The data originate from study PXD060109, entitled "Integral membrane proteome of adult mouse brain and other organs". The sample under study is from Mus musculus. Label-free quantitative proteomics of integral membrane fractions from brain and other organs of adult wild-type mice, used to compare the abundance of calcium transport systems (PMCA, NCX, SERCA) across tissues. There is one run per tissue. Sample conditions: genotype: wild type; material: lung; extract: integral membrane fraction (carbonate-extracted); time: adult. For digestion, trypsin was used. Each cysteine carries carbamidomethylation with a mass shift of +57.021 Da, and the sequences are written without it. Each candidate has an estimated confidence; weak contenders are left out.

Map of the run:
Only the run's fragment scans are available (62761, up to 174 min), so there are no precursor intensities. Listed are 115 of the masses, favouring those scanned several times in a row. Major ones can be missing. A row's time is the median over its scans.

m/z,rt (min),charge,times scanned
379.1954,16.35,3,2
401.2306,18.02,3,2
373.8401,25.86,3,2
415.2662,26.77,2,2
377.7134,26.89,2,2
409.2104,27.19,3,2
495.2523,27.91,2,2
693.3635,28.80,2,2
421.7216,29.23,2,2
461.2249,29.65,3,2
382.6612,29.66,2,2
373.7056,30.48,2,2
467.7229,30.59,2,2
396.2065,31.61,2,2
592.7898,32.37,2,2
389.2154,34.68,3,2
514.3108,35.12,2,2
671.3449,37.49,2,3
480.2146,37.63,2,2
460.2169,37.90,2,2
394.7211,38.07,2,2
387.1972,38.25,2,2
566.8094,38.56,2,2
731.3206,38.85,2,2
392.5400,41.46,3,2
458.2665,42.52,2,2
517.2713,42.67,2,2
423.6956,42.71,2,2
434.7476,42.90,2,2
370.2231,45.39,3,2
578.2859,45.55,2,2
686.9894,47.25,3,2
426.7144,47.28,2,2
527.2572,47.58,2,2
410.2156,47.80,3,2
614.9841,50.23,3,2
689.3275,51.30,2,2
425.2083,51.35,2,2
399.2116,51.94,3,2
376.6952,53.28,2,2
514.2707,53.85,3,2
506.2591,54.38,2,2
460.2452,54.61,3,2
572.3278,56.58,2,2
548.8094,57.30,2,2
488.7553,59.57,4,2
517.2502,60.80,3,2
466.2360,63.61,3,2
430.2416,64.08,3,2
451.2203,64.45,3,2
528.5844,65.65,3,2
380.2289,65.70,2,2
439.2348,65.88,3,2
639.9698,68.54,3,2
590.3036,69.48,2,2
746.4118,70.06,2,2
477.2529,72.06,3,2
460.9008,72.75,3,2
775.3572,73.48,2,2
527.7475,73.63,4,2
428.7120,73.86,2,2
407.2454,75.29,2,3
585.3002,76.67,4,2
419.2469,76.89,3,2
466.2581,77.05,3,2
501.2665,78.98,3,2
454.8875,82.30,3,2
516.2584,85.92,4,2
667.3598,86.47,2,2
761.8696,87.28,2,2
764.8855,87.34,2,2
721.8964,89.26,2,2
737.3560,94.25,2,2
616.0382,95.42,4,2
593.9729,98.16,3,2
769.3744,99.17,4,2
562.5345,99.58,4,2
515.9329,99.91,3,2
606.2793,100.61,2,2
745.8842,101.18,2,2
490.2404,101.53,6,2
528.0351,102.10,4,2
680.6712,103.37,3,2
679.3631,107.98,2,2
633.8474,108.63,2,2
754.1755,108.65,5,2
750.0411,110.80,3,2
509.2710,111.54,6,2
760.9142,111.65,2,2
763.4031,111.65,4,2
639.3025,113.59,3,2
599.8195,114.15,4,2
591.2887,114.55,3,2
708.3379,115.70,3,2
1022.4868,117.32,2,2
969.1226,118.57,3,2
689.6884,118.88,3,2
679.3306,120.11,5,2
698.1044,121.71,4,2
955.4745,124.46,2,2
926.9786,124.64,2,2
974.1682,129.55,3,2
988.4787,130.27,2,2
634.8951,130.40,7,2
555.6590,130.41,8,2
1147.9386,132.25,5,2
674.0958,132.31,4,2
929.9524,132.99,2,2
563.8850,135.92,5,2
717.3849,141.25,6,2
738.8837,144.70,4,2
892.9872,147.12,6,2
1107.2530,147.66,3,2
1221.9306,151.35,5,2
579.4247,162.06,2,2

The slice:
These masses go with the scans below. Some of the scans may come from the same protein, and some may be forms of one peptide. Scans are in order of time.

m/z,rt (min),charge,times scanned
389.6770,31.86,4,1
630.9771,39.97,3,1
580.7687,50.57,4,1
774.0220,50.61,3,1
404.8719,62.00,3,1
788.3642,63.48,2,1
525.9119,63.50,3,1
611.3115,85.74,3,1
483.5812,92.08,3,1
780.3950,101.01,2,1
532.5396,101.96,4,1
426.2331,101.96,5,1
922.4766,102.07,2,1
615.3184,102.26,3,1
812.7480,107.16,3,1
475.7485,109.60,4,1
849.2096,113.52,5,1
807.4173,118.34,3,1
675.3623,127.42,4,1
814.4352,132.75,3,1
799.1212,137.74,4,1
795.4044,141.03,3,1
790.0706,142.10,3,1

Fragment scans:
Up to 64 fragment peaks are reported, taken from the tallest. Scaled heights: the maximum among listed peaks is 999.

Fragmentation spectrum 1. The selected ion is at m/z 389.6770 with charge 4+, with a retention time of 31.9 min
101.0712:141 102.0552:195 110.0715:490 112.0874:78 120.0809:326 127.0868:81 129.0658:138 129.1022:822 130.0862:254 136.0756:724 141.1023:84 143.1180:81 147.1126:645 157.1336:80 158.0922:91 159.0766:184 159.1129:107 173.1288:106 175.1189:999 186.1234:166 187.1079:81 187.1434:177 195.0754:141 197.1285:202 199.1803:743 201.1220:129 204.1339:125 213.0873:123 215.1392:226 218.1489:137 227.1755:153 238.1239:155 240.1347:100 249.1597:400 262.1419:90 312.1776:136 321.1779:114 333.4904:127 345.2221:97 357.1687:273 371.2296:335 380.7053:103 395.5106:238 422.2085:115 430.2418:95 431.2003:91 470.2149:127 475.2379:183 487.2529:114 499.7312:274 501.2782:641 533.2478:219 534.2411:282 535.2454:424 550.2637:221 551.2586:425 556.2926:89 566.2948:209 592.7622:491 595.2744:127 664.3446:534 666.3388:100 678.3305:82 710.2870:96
Sequence: EEIDAHRDDYHR
Estimated probability: 99%
From: Spectrin beta chain, erythrocytic (Sptb, P15508)
Annotation:
  102.0552 a1
  110.0715 imm H
  112.0874 imm R-NH3
  136.0756 imm Y
  158.0922 y1-NH3
  175.1189 y1
  238.1239 y3^2
  312.1776 y2
  333.4904 y7^3
  357.1687 y8^3
  395.5106 y9^3
  431.2003 y6^2
  475.2379 y3
  499.7312 y7^2
  535.2454 y8^2
  592.7622 y9^2

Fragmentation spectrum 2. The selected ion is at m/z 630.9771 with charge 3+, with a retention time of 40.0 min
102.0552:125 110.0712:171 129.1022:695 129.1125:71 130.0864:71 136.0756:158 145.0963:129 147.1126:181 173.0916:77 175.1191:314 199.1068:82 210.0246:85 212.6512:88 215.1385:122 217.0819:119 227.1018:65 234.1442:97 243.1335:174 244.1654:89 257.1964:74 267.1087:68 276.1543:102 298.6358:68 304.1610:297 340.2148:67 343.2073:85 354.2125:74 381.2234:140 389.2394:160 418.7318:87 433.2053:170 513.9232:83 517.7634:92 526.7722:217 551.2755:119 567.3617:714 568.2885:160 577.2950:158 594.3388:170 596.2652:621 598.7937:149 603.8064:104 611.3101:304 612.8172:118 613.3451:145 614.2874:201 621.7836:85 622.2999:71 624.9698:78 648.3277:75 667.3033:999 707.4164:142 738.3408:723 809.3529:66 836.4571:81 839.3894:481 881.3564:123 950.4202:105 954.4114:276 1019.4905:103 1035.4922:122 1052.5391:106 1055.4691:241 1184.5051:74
Sequence: KKHEAIETDTAAYEER
Estimated probability: 99%
From: Spectrin beta chain, erythrocytic (Sptb, P15508)
Annotation:
  102.0552 imm E
  110.0712 imm H
  129.1022 b2^2
  129.1125 imm R
  136.0756 imm Y
  145.0963 TA-CO internal
  173.0916 TA internal
  175.1191 y1
  215.1385 IE-CO internal
  217.0819 TD internal
  243.1335 IE internal
  257.1964 b2
  267.1087 HE internal
  298.6358 y4^2
  304.1610 y2
  354.2125 b6^2
  418.7318 b7^2
  433.2053 y3
  517.7634 b9-H2O^2
  526.7722 b9^2
  568.2885 b10-H2O^2
  577.2950 b10^2
  594.3388 b5
  596.2652 y4
  603.8064 b11-H2O^2
  612.8172 b11^2
  624.9698 precursor-H2O^3
  648.3277 b12^2
  667.3033 y5
  707.4164 b6
  738.3408 y6
  809.3529 y14-NH3^2
  836.4571 b7
  839.3894 y7
  954.4114 y8
  1035.4922 b9-NH3
  1052.5391 b9
  1055.4691 y9
  1184.5051 y10

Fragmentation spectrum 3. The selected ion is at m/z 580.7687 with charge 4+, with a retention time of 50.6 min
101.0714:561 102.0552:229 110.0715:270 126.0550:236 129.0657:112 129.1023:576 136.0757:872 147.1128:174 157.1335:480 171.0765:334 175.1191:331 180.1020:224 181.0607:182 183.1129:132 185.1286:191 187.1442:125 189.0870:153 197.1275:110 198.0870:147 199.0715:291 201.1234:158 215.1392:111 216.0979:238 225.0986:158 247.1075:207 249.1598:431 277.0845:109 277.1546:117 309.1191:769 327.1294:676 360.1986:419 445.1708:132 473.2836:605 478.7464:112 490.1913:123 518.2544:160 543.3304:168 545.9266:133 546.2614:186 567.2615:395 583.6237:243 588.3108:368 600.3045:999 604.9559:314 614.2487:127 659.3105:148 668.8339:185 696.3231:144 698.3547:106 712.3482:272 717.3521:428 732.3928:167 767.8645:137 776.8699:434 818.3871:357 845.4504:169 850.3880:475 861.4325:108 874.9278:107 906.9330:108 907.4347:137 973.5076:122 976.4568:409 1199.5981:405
Sequence: ESQYLM[Oxidation]ESHPEQKEDIGQR
Estimated probability: 99%
From: Spectrin beta chain, erythrocytic (Sptb, P15508)
Annotation:
  101.0714 imm Q
  102.0552 a1
  110.0715 imm H
  136.0757 imm Y
  175.1191 y1
  189.0870 a2
  198.0870 SQ-H2O internal
  199.0715 b2-H2O
  216.0979 SQ internal
  225.0986 SH internal
  249.1598 YL-CO internal
  277.0845 M[Oxidation]E internal
  277.1546 YL internal
  327.1294 b3-H2O
  360.1986 y3
  473.2836 y4
  478.7464 y8-NH3^2
  490.1913 b4-H2O
  518.2544 y13^3
  567.2615 y14^3
  588.3108 y5
  600.3045 y10^2
  604.9559 y15^3
  659.3105 y16^3
  668.8339 y11^2
  712.3482 y12^2
  717.3521 y6
  767.8645 y13-H2O^2
  776.8699 y13^2
  818.3871 y14-CH4SO^2
  845.4504 y7
  850.3880 y14^2
  874.9278 y15-CH4SO^2
  906.9330 y15^2
  907.4347 y15^2 13C
  973.5076 y8
  1199.5981 y10

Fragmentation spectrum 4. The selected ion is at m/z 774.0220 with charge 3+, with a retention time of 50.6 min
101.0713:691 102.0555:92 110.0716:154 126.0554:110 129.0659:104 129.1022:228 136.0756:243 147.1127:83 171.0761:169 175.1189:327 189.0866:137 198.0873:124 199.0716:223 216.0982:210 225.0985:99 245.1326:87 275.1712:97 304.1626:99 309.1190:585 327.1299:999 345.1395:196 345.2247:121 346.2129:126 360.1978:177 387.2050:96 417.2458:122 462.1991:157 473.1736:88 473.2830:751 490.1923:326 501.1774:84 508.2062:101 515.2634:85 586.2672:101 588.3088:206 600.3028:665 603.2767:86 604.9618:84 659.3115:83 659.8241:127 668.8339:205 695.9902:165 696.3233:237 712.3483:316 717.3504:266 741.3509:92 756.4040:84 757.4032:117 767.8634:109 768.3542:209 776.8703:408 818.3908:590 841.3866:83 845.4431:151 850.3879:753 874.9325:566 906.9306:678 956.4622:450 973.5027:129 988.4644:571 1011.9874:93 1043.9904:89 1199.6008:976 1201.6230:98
The same neutral mass as scan 3, in a different charge state and at about the same time. Recurring here: scan 3's y10, y10^2, y11^2, y12^2, y13^2, y14^2, y15^2 and y16^3.
Sequence: ESQYLM[Oxidation]ESHPEQKEDIGQR
Estimated probability: 99%
From: Spectrin beta chain, erythrocytic (Sptb, P15508)
Annotation:
  101.0713 imm Q
  102.0555 a1
  110.0716 imm H
  136.0756 imm Y
  175.1189 y1
  189.0866 a2
  198.0873 SQ-H2O internal
  199.0716 b2-H2O
  216.0982 SQ internal
  225.0985 SH internal
  327.1299 b3-H2O
  345.1395 b3
  360.1978 y3
  473.2830 y4
  490.1923 b4-H2O
  501.1774 M[Oxidation]ESH internal
  508.2062 b4
  588.3088 y5
  600.3028 y10^2
  603.2767 b5-H2O
  659.3115 y16^3
  659.8241 y11-H2O^2
  668.8339 y11^2
  712.3483 y12^2
  717.3504 y6
  767.8634 y13-H2O^2
  776.8703 y13^2
  818.3908 y14-CH4SO^2
  841.3866 y14-H2O^2
  845.4431 y7
  850.3879 y14^2
  874.9325 y15-CH4SO^2
  906.9306 y15^2
  956.4622 y16-CH4SO^2
  973.5027 y8
  988.4644 y16^2
  1199.6008 y10

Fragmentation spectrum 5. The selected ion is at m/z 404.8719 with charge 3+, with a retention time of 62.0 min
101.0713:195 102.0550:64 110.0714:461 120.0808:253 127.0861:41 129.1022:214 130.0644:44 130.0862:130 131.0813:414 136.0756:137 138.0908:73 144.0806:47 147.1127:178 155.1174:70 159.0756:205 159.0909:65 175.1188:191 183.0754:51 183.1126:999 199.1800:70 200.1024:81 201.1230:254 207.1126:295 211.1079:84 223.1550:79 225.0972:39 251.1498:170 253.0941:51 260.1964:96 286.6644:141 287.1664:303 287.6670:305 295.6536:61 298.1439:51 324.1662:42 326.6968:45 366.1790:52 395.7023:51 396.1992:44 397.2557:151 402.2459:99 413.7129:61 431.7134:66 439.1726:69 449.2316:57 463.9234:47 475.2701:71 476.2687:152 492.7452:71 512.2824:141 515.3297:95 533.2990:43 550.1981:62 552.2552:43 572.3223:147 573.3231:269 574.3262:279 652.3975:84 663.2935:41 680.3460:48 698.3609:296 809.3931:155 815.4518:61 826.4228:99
Sequence: EVSAQWDHLK
Estimated probability: 99%
From: Spectrin beta chain, erythrocytic (Sptb, P15508)
Annotation:
  101.0713 imm Q
  102.0550 a1
  110.0714 imm H
  129.1022 y1-H2O
  130.0862 y1-NH3
  147.1127 y1
  159.0909 imm W
  201.1230 a2
  211.1079 b2-H2O
  260.1964 y2
  366.1790 DHL internal
  397.2557 y3
  413.7129 y6^2
  439.1726 WDH internal
  449.2316 y7^2
  492.7452 y8^2
  512.2824 y4
  552.2552 WDHL internal
  680.3460 y5-H2O
  698.3609 y5
  809.3931 y6-NH3
  826.4228 y6

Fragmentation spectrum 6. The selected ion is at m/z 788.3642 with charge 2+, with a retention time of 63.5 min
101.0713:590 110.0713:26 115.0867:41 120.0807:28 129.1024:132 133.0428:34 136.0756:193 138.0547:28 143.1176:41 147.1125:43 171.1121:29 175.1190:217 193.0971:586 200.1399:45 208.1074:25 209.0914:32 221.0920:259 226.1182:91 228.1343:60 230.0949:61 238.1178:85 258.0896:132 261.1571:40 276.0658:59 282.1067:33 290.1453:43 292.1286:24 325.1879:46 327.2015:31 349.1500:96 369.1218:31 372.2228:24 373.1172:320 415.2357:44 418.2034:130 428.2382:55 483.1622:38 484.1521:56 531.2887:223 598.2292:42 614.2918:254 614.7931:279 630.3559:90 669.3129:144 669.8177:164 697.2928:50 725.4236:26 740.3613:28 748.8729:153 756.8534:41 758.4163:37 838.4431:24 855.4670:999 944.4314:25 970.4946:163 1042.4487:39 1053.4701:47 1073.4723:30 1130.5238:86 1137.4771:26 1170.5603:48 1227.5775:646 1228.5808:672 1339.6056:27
Sequence: GYQPCDPQVIQDR
Estimated probability: 99%
From: Spectrin beta chain, erythrocytic (Sptb, P15508)
Annotation:
  101.0713 imm Q
  133.0428 imm C(cam)
  136.0756 imm Y
  175.1190 y1
  193.0971 a2
  200.1399 QV-CO internal
  221.0920 b2
  226.1182 QP internal
  228.1343 QV internal
  230.0949 PC-CO internal
  258.0896 PC internal
  276.0658 CD internal
  290.1453 y2
  292.1286 YQ internal
  325.1879 PQV internal
  349.1500 b3
  373.1172 PCD internal
  418.2034 y3
  428.2382 y7^2
  531.2887 y4
  598.2292 PCDPQ internal
  614.2918 y10^2
  614.7931 y10^2 13C
  630.3559 y5
  669.3129 y11-H2O^2
  669.8177 y11-H2O^2 13C
  697.2928 PCDPQV internal
  758.4163 y6
  838.4431 y7-NH3
  855.4670 y7
  970.4946 y8
  1130.5238 y9
  1227.5775 y10
  1228.5808 y10 13C

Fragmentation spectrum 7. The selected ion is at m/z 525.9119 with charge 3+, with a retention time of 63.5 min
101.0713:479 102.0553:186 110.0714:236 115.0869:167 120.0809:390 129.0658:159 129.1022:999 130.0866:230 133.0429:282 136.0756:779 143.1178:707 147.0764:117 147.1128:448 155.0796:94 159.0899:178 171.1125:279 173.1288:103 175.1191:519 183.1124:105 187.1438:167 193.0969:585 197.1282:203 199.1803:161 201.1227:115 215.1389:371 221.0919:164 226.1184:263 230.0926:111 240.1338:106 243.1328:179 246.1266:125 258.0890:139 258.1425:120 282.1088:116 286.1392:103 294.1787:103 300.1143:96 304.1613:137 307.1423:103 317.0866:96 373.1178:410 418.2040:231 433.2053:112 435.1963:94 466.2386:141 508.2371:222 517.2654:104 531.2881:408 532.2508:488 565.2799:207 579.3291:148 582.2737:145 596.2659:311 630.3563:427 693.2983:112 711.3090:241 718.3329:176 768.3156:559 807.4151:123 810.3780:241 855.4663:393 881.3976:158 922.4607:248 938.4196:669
The same neutral mass as scan 6, at another charge and at about the same time. The peaks in common include that scan's b2, y1, y3, y4, y5 and y7.
Sequence: GYQPCDPQVIQDR
Estimated probability: 99%
From: Spectrin beta chain, erythrocytic (Sptb, P15508)
Annotation:
  101.0713 imm Q
  133.0429 imm C(cam)
  136.0756 imm Y
  175.1191 y1
  193.0969 a2
  221.0919 b2
  373.1178 PCD internal
  418.2040 y3
  531.2881 y4
  630.3563 y5
  855.4663 y7

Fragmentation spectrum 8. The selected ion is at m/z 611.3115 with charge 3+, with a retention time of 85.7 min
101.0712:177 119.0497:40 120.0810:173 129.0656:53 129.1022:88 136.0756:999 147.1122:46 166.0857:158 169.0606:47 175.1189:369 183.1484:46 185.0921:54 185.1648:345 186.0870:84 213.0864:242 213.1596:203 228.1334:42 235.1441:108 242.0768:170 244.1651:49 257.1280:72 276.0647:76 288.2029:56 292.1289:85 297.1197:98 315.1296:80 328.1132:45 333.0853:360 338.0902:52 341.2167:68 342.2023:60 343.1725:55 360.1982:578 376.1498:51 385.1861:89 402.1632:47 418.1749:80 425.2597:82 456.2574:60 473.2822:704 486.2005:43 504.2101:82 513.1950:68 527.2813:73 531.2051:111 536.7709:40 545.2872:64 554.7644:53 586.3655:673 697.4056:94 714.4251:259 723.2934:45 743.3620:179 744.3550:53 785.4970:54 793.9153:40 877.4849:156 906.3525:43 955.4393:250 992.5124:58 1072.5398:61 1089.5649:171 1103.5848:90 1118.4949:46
Sequence: VIEGQTDPDYQLLGQR
Estimated probability: 99%
From: Spectrin beta chain, erythrocytic (Sptb, P15508)
Annotation:
  101.0712 imm Q
  136.0756 imm Y
  175.1189 y1
  185.0921 DP-CO internal
  185.1648 a2
  186.0870 GQ internal
  213.0864 DP internal
  213.1596 b2
  292.1289 YQ internal
  297.1197 EGQ-H2O internal
  315.1296 EGQ internal
  328.1132 DPD internal
  342.2023 b3
  343.1725 y3-NH3
  360.1982 y3
  376.1498 PDY internal
  402.1632 GQTD internal
  456.2574 y4-NH3
  473.2822 y4
  504.2101 PDYQ internal
  527.2813 b5
  536.7709 y9-NH3^2
  545.2872 y9^2
  586.3655 y5
  697.4056 y6-NH3
  714.4251 y6
  743.3620 b7
  877.4849 y7
  955.4393 b9
  992.5124 y8
  1072.5398 y9-NH3
  1089.5649 y9
  1118.4949 b10

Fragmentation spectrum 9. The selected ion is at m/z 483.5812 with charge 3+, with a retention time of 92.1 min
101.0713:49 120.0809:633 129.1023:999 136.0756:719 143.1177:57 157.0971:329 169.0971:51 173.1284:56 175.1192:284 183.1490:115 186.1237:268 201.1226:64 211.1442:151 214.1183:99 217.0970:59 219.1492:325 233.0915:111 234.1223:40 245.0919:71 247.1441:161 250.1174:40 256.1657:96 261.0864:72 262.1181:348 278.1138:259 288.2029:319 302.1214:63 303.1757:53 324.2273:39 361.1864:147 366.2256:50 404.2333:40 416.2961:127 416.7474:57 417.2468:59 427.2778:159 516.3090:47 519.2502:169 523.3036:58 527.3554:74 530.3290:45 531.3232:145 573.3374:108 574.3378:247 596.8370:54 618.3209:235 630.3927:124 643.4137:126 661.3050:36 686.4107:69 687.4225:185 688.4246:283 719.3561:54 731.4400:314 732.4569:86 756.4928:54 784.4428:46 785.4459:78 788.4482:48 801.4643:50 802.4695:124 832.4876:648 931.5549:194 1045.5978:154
Sequence: WQAFQAVVSEQR
Estimated probability: 90%
From: Spectrin beta chain, erythrocytic (Sptb, P15508)
Annotation:
  101.0713 imm Q
  120.0809 imm F
  175.1192 y1
  303.1757 y2
  519.2502 y4
  618.3209 y5
  661.3050 b5
Probably co-isolated: GVVFNVTTVDLKR/3 at m/z 483.28, with b2 157.0971, b3 256.1657, y3 416.2961, y4 531.3232, y5 630.3927, y6 731.4400, y7 832.4876, y8 931.5549, y9 1045.5978

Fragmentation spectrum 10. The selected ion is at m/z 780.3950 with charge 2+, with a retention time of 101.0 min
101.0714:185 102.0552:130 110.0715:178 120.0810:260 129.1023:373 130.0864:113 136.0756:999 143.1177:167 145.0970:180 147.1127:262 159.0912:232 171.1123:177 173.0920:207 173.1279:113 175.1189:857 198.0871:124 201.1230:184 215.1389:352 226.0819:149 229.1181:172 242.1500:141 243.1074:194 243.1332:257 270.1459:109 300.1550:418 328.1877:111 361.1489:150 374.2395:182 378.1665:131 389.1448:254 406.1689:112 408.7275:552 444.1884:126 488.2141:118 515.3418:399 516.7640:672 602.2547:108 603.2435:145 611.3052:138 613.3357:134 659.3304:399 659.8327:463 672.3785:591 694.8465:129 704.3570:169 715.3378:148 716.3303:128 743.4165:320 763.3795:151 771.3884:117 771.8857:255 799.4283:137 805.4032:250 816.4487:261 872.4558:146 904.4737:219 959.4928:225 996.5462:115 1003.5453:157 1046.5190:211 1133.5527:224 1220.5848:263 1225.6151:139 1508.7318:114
Sequence: LEGLDTDWDALRR
Estimated probability: 98%
From: Spectrin beta chain, erythrocytic (Sptb, P15508)
Annotation:
  102.0552 imm E
  159.0912 imm W
  175.1189 y1
  215.1389 a2
  243.1332 b2
  300.1550 b3
  408.7275 y6^2
  515.3418 y4
  516.7640 y8^2
  611.3052 b6-H2O
  613.3357 y5-NH3
  659.3304 y11^2
  659.8327 y11^2 13C
  715.3378 y12-NH3^2
  771.3884 precursor-H2O^2
  771.8857 precursor-NH3^2
  799.4283 y6-NH3
  816.4487 y6

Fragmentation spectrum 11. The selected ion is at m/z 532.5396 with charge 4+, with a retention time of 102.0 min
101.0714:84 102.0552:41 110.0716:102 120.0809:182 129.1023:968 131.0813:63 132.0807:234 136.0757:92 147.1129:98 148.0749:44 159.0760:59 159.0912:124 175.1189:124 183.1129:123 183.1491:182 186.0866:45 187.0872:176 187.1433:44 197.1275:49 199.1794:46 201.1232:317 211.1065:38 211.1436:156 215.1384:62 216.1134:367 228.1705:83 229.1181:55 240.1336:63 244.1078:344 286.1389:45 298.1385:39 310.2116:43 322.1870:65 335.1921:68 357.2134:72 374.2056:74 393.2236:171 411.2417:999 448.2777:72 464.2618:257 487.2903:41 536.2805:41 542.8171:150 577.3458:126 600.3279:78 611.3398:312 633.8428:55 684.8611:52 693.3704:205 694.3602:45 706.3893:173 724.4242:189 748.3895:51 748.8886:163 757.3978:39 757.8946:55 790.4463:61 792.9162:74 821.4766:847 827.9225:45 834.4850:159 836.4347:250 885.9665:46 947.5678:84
Sequence: VKEVSAQWDHLKELAAFR
Estimated probability: 99%
From: Spectrin beta chain, erythrocytic (Sptb, P15508)
Annotation:
  101.0714 imm Q
  102.0552 imm E
  110.0716 imm H
  120.0809 imm F
  159.0912 imm W
  175.1189 y1
  211.1436 b2-NH3
  228.1705 b2
  322.1870 y2
  357.2134 b3
  393.2236 y3
  464.2618 y4
  542.8171 y9^2
  577.3458 y5
  600.3279 y10^2
  684.8611 y11-NH3^2
  693.3704 y11^2
  706.3893 y6
  748.3895 y12-H2O^2
  748.8886 y12-NH3^2
  757.3978 y12^2
  757.8946 y12^2 13C
  792.9162 y13^2
  827.9225 y14-NH3^2
  834.4850 y7
  836.4347 y14^2
  885.9665 y15^2
  947.5678 y8

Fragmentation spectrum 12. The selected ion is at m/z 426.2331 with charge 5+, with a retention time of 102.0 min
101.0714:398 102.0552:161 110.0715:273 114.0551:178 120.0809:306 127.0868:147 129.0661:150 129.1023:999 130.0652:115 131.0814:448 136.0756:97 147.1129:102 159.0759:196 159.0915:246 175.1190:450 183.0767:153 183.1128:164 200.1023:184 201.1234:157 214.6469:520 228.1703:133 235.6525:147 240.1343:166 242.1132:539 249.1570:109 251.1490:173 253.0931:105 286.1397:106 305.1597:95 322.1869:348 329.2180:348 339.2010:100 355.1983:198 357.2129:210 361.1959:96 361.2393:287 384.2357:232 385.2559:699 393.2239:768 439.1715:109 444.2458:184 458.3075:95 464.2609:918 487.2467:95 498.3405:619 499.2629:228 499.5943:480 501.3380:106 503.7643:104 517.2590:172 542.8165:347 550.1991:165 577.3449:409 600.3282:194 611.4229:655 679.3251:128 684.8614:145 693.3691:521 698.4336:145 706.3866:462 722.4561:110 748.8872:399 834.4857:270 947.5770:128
The same neutral mass as scan 11, at another charge and at about the same time. The peaks in common include that scan's y3, y4, y5, y6, y7, y9^2, y10^2 and y11^2.
Sequence: VKEVSAQWDHLKELAAFR
Estimated probability: 99%
From: Spectrin beta chain, erythrocytic (Sptb, P15508)
Annotation:
  101.0714 imm Q
  102.0552 imm E
  110.0715 imm H
  120.0809 imm F
  131.0814 SA-CO internal
  159.0759 SA internal
  159.0915 imm W
  175.1190 y1
  200.1023 AQ internal
  228.1703 b2
  251.1490 HL internal
  253.0931 DH internal
  305.1597 y2-NH3
  322.1869 y2
  329.2180 a3
  339.2010 b3-H2O
  357.2129 b3
  393.2239 y3
  439.1715 WDH internal
  444.2458 KEVS internal
  464.2609 y4
  542.8165 y9^2
  577.3449 y5
  600.3282 y10^2
  684.8614 y11-NH3^2
  693.3691 y11^2
  706.3866 y6
  748.8872 y12-NH3^2
  834.4857 y7

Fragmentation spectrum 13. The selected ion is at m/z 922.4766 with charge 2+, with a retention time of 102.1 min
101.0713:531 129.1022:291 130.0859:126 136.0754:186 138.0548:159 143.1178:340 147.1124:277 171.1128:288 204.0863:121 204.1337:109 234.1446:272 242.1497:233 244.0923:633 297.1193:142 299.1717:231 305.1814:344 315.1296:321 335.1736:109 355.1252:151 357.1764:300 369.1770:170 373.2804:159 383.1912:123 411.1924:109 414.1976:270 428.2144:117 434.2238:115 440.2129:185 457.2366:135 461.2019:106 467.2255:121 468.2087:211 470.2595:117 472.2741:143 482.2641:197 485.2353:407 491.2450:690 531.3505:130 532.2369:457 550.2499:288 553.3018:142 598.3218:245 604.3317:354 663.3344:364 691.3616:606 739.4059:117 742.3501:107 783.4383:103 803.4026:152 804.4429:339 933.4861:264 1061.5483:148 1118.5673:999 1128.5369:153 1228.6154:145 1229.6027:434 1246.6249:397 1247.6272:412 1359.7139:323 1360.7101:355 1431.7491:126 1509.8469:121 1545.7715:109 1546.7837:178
Sequence: GLQDALQGQELSLGEASK
Estimated probability: 99%
From: Spectrin beta chain, erythrocytic (Sptb, P15508)
Annotation:
  101.0713 imm Q
  129.1022 y1-H2O
  130.0859 y1-NH3
  143.1178 a2
  147.1124 y1
  171.1128 b2
  234.1446 y2
  242.1497 LQ internal
  244.0923 QD internal
  299.1717 b3
  305.1814 y3
  315.1296 QDA internal
  357.1764 LQD internal
  414.1976 b4
  428.2144 LQDA internal
  434.2238 y4
  457.2366 a5
  467.2255 b5-H2O
  468.2087 b5-NH3
  485.2353 b5
  491.2450 y5
  598.3218 b6
  604.3317 y6
  691.3616 y7
  804.4429 y8
  933.4861 y9
  1061.5483 y10
  1118.5673 y11
  1228.6154 y12-H2O
  1229.6027 y12-NH3
  1246.6249 y12
  1247.6272 y12 13C
  1359.7139 y13
  1360.7101 y13 13C
  1545.7715 y15
  1546.7837 y15 13C

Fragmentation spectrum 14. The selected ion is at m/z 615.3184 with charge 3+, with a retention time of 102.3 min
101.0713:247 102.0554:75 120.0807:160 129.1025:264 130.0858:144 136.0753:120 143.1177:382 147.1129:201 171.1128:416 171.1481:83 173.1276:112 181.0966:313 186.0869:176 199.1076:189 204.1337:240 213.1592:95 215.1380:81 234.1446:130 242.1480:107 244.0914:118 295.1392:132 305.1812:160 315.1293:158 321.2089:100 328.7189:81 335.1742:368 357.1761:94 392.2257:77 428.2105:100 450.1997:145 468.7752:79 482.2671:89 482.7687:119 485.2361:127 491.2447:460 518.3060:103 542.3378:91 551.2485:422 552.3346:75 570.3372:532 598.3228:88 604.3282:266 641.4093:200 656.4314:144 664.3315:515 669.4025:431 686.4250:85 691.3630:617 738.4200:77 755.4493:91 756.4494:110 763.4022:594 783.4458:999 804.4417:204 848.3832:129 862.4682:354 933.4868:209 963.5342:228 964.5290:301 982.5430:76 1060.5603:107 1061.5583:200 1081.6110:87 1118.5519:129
Same neutral mass as scan 13, in a different charge state and at about the same time. The peaks in common include that scan's y3, y5, y6, y7, y8, y9, y10 and y11.
Sequence: GLQDALQGQELSLGEASK
Estimated probability: 99%
From: Spectrin beta chain, erythrocytic (Sptb, P15508)
Annotation:
  101.0713 imm Q
  102.0554 imm E
  129.1025 y1-H2O
  130.0858 y1-NH3
  143.1177 a2
  147.1129 y1
  171.1128 b2
  234.1446 y2
  305.1812 y3
  315.1293 QDA internal
  357.1761 LQD internal
  428.2105 LQDA internal
  485.2361 b5
  491.2447 y5
  598.3228 b6
  604.3282 y6
  691.3630 y7
  804.4417 y8
  933.4868 y9
  1061.5583 y10
  1118.5519 y11
Probably co-isolated: IRVNSVNPTVVLTDMGK/3 at m/z 615.01, with y2 204.1337, y3 335.1742, y4 450.1997, y5 551.2485, b5 570.3372, y6 664.3315, b6 669.4025, y7 763.4022, b7 783.4458, y8 862.4682

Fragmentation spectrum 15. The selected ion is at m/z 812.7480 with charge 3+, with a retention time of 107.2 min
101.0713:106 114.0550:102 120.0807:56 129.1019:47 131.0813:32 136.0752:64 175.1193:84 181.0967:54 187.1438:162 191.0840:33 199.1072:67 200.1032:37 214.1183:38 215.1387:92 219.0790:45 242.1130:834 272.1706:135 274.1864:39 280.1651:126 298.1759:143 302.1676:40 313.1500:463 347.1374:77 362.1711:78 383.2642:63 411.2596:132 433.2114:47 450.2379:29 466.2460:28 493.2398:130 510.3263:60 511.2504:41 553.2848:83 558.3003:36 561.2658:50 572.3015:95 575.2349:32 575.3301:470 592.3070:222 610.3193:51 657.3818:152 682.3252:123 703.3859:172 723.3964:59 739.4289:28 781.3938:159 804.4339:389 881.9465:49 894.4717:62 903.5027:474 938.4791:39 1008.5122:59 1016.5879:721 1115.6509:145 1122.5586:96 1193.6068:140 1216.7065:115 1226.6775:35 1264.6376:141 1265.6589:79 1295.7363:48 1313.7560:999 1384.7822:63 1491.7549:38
Sequence: TLM[Oxidation]AQIDGVNLAANNLVESGHPR
Estimated probability: 99%
From: Spectrin beta chain, erythrocytic (Sptb, P15508)
Annotation:
  101.0713 imm Q
  175.1193 y1
  187.1438 a2
  215.1387 b2
  272.1706 y2
  298.1759 b3-CH4SO
  362.1711 b3
  433.2114 b4
  466.2460 y4
  553.2848 y5
  561.2658 b5
  682.3252 y6
  781.3938 y7
  881.9465 y17^2
  894.4717 y8
  938.4791 y18^2
  1008.5122 y9
  1122.5586 y10
  1193.6068 y11
  1264.6376 y12
  1491.7549 y14

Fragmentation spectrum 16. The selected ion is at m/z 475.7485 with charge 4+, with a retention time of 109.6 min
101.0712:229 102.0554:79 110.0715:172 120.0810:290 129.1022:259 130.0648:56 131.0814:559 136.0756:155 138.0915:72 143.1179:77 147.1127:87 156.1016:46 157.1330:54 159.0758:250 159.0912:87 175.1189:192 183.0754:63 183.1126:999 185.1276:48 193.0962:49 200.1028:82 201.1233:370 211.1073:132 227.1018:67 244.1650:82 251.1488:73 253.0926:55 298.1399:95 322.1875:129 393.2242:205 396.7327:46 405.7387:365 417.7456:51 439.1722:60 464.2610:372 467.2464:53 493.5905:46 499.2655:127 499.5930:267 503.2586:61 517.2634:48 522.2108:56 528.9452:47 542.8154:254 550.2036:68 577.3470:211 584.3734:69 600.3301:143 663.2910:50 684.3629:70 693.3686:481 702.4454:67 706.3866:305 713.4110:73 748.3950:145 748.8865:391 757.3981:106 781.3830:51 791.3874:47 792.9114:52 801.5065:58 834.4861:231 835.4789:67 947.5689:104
Against scan 12, this peptide measures about 227.16 Da lighter. The peaks in common include that scan's y3, y4, y5, y6, y7, y9^2, y10^2 and y11^2.
Sequence: EVSAQWDHLKELAAFR
Estimated probability: 99%
From: Spectrin beta chain, erythrocytic (Sptb, P15508)
Annotation:
  101.0712 imm Q
  102.0554 a1
  110.0715 imm H
  120.0810 imm F
  131.0814 SA-CO internal
  157.1330 LA-CO internal
  159.0758 SA internal
  159.0912 imm W
  175.1189 y1
  185.1276 LA internal
  200.1028 AQ internal
  201.1233 a2
  211.1073 b2-H2O
  251.1488 HL internal
  253.0926 DH internal
  298.1399 b3-H2O
  322.1875 y2
  393.2242 y3
  417.7456 y7^2
  439.1722 WDH internal
  464.2610 y4
  503.2586 b13^3
  528.9452 y13^3
  542.8154 y9^2
  577.3470 y5
  600.3301 y10^2
  684.3629 y11-H2O^2
  693.3686 y11^2
  706.3866 y6
  748.3950 y12-H2O^2
  748.8865 y12-NH3^2
  757.3981 y12^2
  781.3830 b14-NH3^2
  792.9114 y13^2
  834.4861 y7
  947.5689 y8

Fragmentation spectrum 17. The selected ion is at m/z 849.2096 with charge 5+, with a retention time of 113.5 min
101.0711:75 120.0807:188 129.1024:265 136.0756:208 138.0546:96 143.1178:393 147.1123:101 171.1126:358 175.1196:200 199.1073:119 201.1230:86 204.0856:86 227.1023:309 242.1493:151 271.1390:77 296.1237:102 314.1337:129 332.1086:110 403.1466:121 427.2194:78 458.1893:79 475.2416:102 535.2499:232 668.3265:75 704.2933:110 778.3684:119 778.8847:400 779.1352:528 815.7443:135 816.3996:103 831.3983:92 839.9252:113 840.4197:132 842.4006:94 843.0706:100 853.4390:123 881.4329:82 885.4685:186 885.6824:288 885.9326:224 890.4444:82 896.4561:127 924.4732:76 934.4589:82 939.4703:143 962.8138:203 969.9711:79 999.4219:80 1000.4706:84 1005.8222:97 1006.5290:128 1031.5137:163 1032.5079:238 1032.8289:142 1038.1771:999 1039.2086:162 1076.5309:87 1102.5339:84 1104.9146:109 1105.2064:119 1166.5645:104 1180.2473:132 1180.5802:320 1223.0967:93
Against scan 1, this peptide measures about 2686.33 Da heavier. Recurring here: scan 1's y1, y3 and y8^2.
Sequence: AVASEDMPESLPEAEQLLQQHAAIKEEIDAHRDDYHR
Estimated probability: 99%
From: Spectrin beta chain, erythrocytic (Sptb, P15508)
Annotation:
  101.0711 imm Q
  136.0756 imm Y
  143.1178 a2
  171.1126 b2
  175.1196 y1
  199.1073 PE-CO internal
  201.1230 SL internal
  227.1023 PE internal
  242.1493 b3
  296.1237 PES-H2O internal
  314.1337 PES internal
  332.1086 SED internal
  403.1466 ASED internal
  427.2194 PESL internal
  458.1893 EAEQ internal
  475.2416 y3
  535.2499 y8^2
  668.3265 PEAEQL internal
  704.2933 b7
  815.7443 y20^3
  842.4006 y13^2
  853.4390 y21^3
  896.4561 b25^3
  934.4589 y15^2
  939.4703 b26^3
  962.8138 y24^3
  969.9711 y16^2
  999.4219 b10-H2O
  1005.8222 y25^3
  1038.1771 y26^3
  1102.5339 y18^2
  1166.5645 y19^2
  1180.2473 y30^3
  1180.5802 y30^3 13C
  1223.0967 y20^2

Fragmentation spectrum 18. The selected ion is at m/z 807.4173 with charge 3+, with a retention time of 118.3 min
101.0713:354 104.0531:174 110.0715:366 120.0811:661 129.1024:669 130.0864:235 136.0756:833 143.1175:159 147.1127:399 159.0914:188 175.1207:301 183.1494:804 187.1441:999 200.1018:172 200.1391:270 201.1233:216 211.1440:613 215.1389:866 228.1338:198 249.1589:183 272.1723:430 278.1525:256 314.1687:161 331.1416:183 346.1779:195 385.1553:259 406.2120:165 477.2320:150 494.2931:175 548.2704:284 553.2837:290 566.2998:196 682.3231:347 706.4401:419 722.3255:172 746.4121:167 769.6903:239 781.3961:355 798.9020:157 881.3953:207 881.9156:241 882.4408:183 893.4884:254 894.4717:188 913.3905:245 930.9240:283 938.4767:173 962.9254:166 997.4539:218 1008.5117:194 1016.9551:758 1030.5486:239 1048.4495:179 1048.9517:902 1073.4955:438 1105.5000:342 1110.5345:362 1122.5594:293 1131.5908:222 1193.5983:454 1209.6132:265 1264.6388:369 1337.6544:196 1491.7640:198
Compared with scan 15, this peptide measures about 15.99 Da lighter. Recurring here: scan 15's y7, y8, y9, y10, y11, y12, y14 and y18^2. Moved by the same mass: scan 15's b3 to 346.1779.
Sequence: TLMAQIDGVNLAANNLVESGHPR
Estimated probability: 99%
From: Spectrin beta chain, erythrocytic (Sptb, P15508)
Annotation:
  101.0713 imm Q
  104.0531 imm M
  110.0715 imm H
  175.1207 y1
  187.1441 a2
  215.1389 b2
  272.1723 y2
  331.1416 MAQ internal
  346.1779 b3
  553.2837 y5
  682.3231 y6
  781.3961 y7
  894.4717 y8
  938.4767 y18^2
  1008.5117 y9
  1122.5594 y10
  1193.5983 y11
  1209.6132 b12-H2O
  1264.6388 y12
  1491.7640 y14

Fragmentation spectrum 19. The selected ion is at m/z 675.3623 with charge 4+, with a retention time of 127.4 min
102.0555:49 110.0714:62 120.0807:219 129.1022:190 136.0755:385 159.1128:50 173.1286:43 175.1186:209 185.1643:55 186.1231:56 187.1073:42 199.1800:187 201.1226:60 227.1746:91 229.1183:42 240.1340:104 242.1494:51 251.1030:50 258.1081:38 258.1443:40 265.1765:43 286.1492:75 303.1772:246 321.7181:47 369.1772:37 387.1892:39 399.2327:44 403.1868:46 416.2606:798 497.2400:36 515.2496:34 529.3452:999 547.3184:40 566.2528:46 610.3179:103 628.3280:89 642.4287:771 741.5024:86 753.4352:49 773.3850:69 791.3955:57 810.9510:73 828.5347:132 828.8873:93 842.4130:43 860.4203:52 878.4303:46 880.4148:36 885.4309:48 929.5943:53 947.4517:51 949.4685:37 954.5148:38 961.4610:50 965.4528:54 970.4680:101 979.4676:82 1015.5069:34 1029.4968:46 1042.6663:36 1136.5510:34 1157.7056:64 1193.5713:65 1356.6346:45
Sequence: EKEQIYSSLDYGKDLTSVLILQR
Estimated probability: 99%
From: Spectrin beta chain, erythrocytic (Sptb, P15508)
Annotation:
  102.0555 a1
  136.0755 imm Y
  159.1128 SV-CO internal
  173.1286 SL-CO internal
  175.1186 y1
  186.1231 GK internal
  187.1073 SV internal
  199.1800 LI-CO internal
  201.1226 SL internal
  227.1746 LI internal
  229.1183 LD internal
  240.1340 b2-H2O
  242.1494 QI internal
  251.1030 YS internal
  258.1081 EQ internal
  258.1443 b2
  265.1765 y4^2
  286.1492 y2-NH3
  303.1772 y2
  321.7181 y5^2
  369.1772 b3-H2O
  387.1892 b3
  399.2327 y3-NH3
  416.2606 y3
  497.2400 b4-H2O
  515.2496 b4
  529.3452 y4
  610.3179 b5-H2O
  628.3280 b5
  642.4287 y5
  741.5024 y6
  753.4352 y13^2
  773.3850 b6-H2O
  791.3955 b6
  810.9510 y14^2
  828.5347 y7
  828.8873 b14^2
  860.4203 b7-H2O
  878.4303 b7
  885.4309 b15^2
  929.5943 y8
  947.4517 b8-H2O
  954.5148 y17^2
  965.4528 b8
  970.4680 b17-H2O^2
  979.4676 b17^2
  1042.6663 y9
  1157.7056 y10
  1193.5713 b10
  1356.6346 b11

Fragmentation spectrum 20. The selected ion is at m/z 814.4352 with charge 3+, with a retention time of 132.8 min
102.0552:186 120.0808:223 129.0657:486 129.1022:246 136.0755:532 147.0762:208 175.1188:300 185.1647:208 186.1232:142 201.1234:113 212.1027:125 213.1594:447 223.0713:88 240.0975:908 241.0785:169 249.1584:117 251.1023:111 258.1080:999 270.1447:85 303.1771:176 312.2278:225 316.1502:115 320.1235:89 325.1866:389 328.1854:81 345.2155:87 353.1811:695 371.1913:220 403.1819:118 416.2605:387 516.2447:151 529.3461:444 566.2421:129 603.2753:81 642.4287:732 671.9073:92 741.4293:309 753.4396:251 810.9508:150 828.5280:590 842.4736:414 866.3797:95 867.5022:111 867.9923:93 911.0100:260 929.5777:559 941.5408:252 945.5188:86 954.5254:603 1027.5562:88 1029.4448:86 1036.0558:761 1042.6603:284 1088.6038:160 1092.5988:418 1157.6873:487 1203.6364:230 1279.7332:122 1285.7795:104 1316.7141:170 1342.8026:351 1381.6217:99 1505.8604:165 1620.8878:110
Against scan 19, this peptide measures about 257.14 Da lighter. The peaks in common include scan 19's y5, y7, y8, y9, y10, y13^2, y14^2 and y17^2. Moved by the same mass: scan 19's b4 to 258.1080 (b2 here), b5 to 371.1913 (b3 here).
Sequence: EQIYSSLDYGKDLTSVLILQR
Estimated probability: 99%
From: Spectrin beta chain, erythrocytic (Sptb, P15508)
Annotation:
  102.0552 a1
  136.0755 imm Y
  175.1188 y1
  185.1647 VL-CO internal
  186.1232 GK internal
  201.1234 SL internal
  213.1594 VL internal
  240.0975 b2-H2O
  241.0785 b2-NH3
  251.1023 YS internal
  258.1080 b2
  303.1771 y2
  316.1502 SLD internal
  353.1811 b3-H2O
  371.1913 b3
  403.1819 SSLD internal
  416.2605 y3
  516.2447 b4-H2O
  529.3461 y4
  603.2753 b5-H2O
  642.4287 y5
  671.9073 y12^2
  753.4396 y13^2
  810.9508 y14^2
  828.5280 y7
  911.0100 y16^2
  929.5777 y8
  945.5188 y17-H2O^2
  954.5254 y17^2
  1036.0558 y18^2
  1042.6603 y9
  1092.5988 y19^2
  1157.6873 y10
  1285.7795 y11
  1342.8026 y12
  1381.6217 b12-H2O
  1505.8604 y13
  1620.8878 y14

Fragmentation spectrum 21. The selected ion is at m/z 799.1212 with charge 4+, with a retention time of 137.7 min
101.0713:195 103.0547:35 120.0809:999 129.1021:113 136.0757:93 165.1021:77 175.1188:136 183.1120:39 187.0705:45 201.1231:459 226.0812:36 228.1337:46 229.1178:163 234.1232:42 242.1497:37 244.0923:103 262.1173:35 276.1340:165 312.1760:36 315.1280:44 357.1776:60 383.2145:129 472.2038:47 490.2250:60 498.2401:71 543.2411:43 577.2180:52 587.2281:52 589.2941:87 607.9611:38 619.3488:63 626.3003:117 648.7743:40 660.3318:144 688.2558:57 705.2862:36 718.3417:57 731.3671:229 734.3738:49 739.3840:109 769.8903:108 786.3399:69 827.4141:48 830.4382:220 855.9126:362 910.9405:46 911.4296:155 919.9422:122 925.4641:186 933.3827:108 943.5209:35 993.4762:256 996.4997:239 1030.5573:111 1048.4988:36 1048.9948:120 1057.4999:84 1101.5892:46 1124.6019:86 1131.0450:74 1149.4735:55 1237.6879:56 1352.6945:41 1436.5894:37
Sequence: DLQDAENFFQFQGDADDLKAWLQDAHR
Estimated probability: 99%
From: Spectrin beta chain, erythrocytic (Sptb, P15508)
Annotation:
  101.0713 imm Q
  120.0809 imm F
  175.1188 y1
  187.0705 DA internal
  201.1231 a2
  229.1178 b2
  234.1232 NF-CO internal
  242.1497 LQ internal
  244.0923 QD internal
  262.1173 NF internal
  276.1340 FQ internal
  312.1760 y2
  315.1280 QDA internal
  357.1776 b3
  383.2145 y3
  472.2038 b4
  498.2401 y4
  543.2411 b5
  619.3488 y10^2
  626.3003 y5
  734.3738 y12^2
  739.3840 y6
  769.8903 y13^2
  827.4141 y14^2
  855.9126 y15^2
  910.9405 y16-H2O^2
  911.4296 y16-NH3^2
  919.9422 y16^2
  925.4641 y7
  933.3827 b8
  993.4762 y17^2
  996.4997 y8
  1048.4988 y18-H2O^2
  1048.9948 y18-NH3^2
  1057.4999 y18^2
  1124.6019 y9
  1131.0450 y19^2
  1237.6879 y10
  1352.6945 y11
Probably co-isolated: SAAEM[Oxidation]VLSDDNFASIVAAVEEGR/3 at m/z 799.71, with y4 490.2250, y5 589.2941, y6 660.3318, b7 718.3417, y7 731.3671, y8 830.4382, y9 943.5209, y10 1030.5573, y11 1101.5892, b11 1149.4735

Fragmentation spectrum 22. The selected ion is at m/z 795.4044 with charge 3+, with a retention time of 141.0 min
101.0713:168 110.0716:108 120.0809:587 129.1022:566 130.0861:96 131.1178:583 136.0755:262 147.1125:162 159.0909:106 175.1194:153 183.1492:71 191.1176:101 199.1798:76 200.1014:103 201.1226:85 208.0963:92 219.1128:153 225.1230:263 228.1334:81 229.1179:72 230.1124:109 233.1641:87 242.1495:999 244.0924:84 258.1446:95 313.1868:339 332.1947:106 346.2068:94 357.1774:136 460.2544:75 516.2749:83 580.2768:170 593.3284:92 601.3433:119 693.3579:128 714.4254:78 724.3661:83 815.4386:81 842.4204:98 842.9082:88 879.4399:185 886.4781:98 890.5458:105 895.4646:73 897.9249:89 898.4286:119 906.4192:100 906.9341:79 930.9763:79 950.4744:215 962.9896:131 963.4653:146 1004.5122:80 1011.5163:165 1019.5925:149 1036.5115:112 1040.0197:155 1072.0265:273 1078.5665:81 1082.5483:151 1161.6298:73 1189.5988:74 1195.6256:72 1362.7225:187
Sequence: LQAFLQDLDDFKAWLSM[Oxidation]AQK
Estimated probability: 99%
From: Spectrin beta chain, erythrocytic (Sptb, P15508)
Annotation:
  101.0713 imm Q
  120.0809 imm F
  129.1022 y1-H2O
  130.0861 y1-NH3
  147.1125 y1
  159.0909 imm W
  191.1176 AF-CO internal
  200.1014 QA internal
  201.1226 LS internal
  219.1128 AF internal
  225.1230 b2-NH3
  229.1179 DL internal
  242.1495 b2
  244.0924 QD internal
  258.1446 y2-NH3
  313.1868 b3
  332.1947 AFL internal
  346.2068 y3
  357.1774 LQD internal
  460.2544 b4
  516.2749 y5-CH4SO
  580.2768 y5
  693.3579 y6
  815.4386 y7-CH4SO
  879.4399 y7
  886.4781 y8-CH4SO
  897.9249 y15-NH3^2
  898.4286 y15-NH3^2 13C
  950.4744 y8
  1004.5122 y17-CH4SO^2
  1036.5115 y17^2
  1072.0265 y18^2
  1078.5665 y9

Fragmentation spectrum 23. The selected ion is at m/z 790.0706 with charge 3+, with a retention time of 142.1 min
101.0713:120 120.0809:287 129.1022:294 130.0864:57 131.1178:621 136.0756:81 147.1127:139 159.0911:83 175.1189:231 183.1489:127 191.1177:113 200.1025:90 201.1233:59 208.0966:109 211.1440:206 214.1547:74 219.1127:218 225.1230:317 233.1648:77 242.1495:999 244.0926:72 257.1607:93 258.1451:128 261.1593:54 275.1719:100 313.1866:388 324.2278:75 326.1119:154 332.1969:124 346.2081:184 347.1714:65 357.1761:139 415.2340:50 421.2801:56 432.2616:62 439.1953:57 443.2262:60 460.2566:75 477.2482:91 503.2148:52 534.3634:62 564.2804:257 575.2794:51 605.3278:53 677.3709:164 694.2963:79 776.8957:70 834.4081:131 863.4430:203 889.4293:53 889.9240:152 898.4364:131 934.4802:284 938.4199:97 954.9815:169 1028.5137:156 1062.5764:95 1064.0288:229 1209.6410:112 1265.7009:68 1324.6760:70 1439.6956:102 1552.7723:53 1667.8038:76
Compared with scan 22, this peptide measures about 16.00 Da lighter. Shared peaks include scan 22's b2, b3, b4, y1 and y3. Shifted by that mass: that scan's y5 to 564.2804, y6 to 677.3709, y7 to 863.4430, y8 to 934.4802, y9 to 1062.5764.
Sequence: LQAFLQDLDDFKAWLSMAQK
Estimated probability: 99%
From: Spectrin beta chain, erythrocytic (Sptb, P15508)
Annotation:
  101.0713 imm Q
  120.0809 imm F
  129.1022 y1-H2O
  130.0864 y1-NH3
  147.1127 y1
  159.0911 imm W
  191.1177 AF-CO internal
  200.1025 QA internal
  201.1233 LS internal
  214.1547 a2
  219.1127 AF internal
  225.1230 b2-NH3
  233.1648 FL-CO internal
  242.1495 b2
  244.0926 QD internal
  257.1607 y2-H2O
  258.1451 y2-NH3
  261.1593 FL internal
  275.1719 y2
  313.1866 b3
  332.1969 AFL internal
  346.2081 y3
  347.1714 QAF internal
  357.1761 LQD internal
  432.2616 a4
  443.2262 b4-NH3
  460.2566 b4
  477.2482 y4
  564.2804 y5
  605.3278 y10^2
  677.3709 y6
  776.8957 y13^2
  834.4081 y14^2
  863.4430 y7
  889.4293 y15-H2O^2
  889.9240 y15-NH3^2
  898.4364 y15^2
  934.4802 y8
  954.9815 y16^2
  1028.5137 y17^2
  1062.5764 y9
  1064.0288 y18^2
  1209.6410 y10
  1324.6760 y11
  1439.6956 y12
  1552.7723 y13
  1667.8038 y14

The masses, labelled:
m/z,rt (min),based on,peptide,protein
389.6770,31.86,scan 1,EEIDAHRDDYHR,Sptb
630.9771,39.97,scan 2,KKHEAIETDTAAYEER,Sptb
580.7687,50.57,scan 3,ESQYLM[Oxidation]ESHPEQKEDIGQR,Sptb
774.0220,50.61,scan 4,ESQYLM[Oxidation]ESHPEQKEDIGQR,Sptb
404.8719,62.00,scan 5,EVSAQWDHLK,Sptb
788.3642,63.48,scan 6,GYQPCDPQVIQDR,Sptb
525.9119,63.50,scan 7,GYQPCDPQVIQDR,Sptb
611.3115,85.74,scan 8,VIEGQTDPDYQLLGQR,Sptb
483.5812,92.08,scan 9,WQAFQAVVSEQR,Sptb
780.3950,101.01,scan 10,LEGLDTDWDALRR,Sptb
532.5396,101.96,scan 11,VKEVSAQWDHLKELAAFR,Sptb
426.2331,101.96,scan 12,VKEVSAQWDHLKELAAFR,Sptb
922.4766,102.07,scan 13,GLQDALQGQELSLGEASK,Sptb
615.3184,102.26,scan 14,GLQDALQGQELSLGEASK,Sptb
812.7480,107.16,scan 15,TLM[Oxidation]AQIDGVNLAANNLVESGHPR,Sptb
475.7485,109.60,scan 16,EVSAQWDHLKELAAFR,Sptb
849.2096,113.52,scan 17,AVASEDMPESLPEAEQLLQQHAAIKEEIDAHRDDYHR,Sptb
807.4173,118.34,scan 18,TLMAQIDGVNLAANNLVESGHPR,Sptb
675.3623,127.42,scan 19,EKEQIYSSLDYGKDLTSVLILQR,Sptb
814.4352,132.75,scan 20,EQIYSSLDYGKDLTSVLILQR,Sptb
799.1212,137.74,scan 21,DLQDAENFFQFQGDADDLKAWLQDAHR,Sptb
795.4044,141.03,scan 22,LQAFLQDLDDFKAWLSM[Oxidation]AQK,Sptb
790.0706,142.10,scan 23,LQAFLQDLDDFKAWLSMAQK,Sptb

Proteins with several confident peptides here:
- Scans 1, 2, 3, 4, 5, 6, 7, 8, 9, 10, 11, 12, 13, 14, 15, 16, 17, 18, 19, 20, 21, 22 and 23: 17 peptides of Spectrin beta chain, erythrocytic (Sptb, P15508). These scans cover residues 454-469, 591-603, 647-669, 710-727, 730-756, 891-913, 928-939, 1009-1027, 1037-1111 and 1119-1147 of its 2128 residues.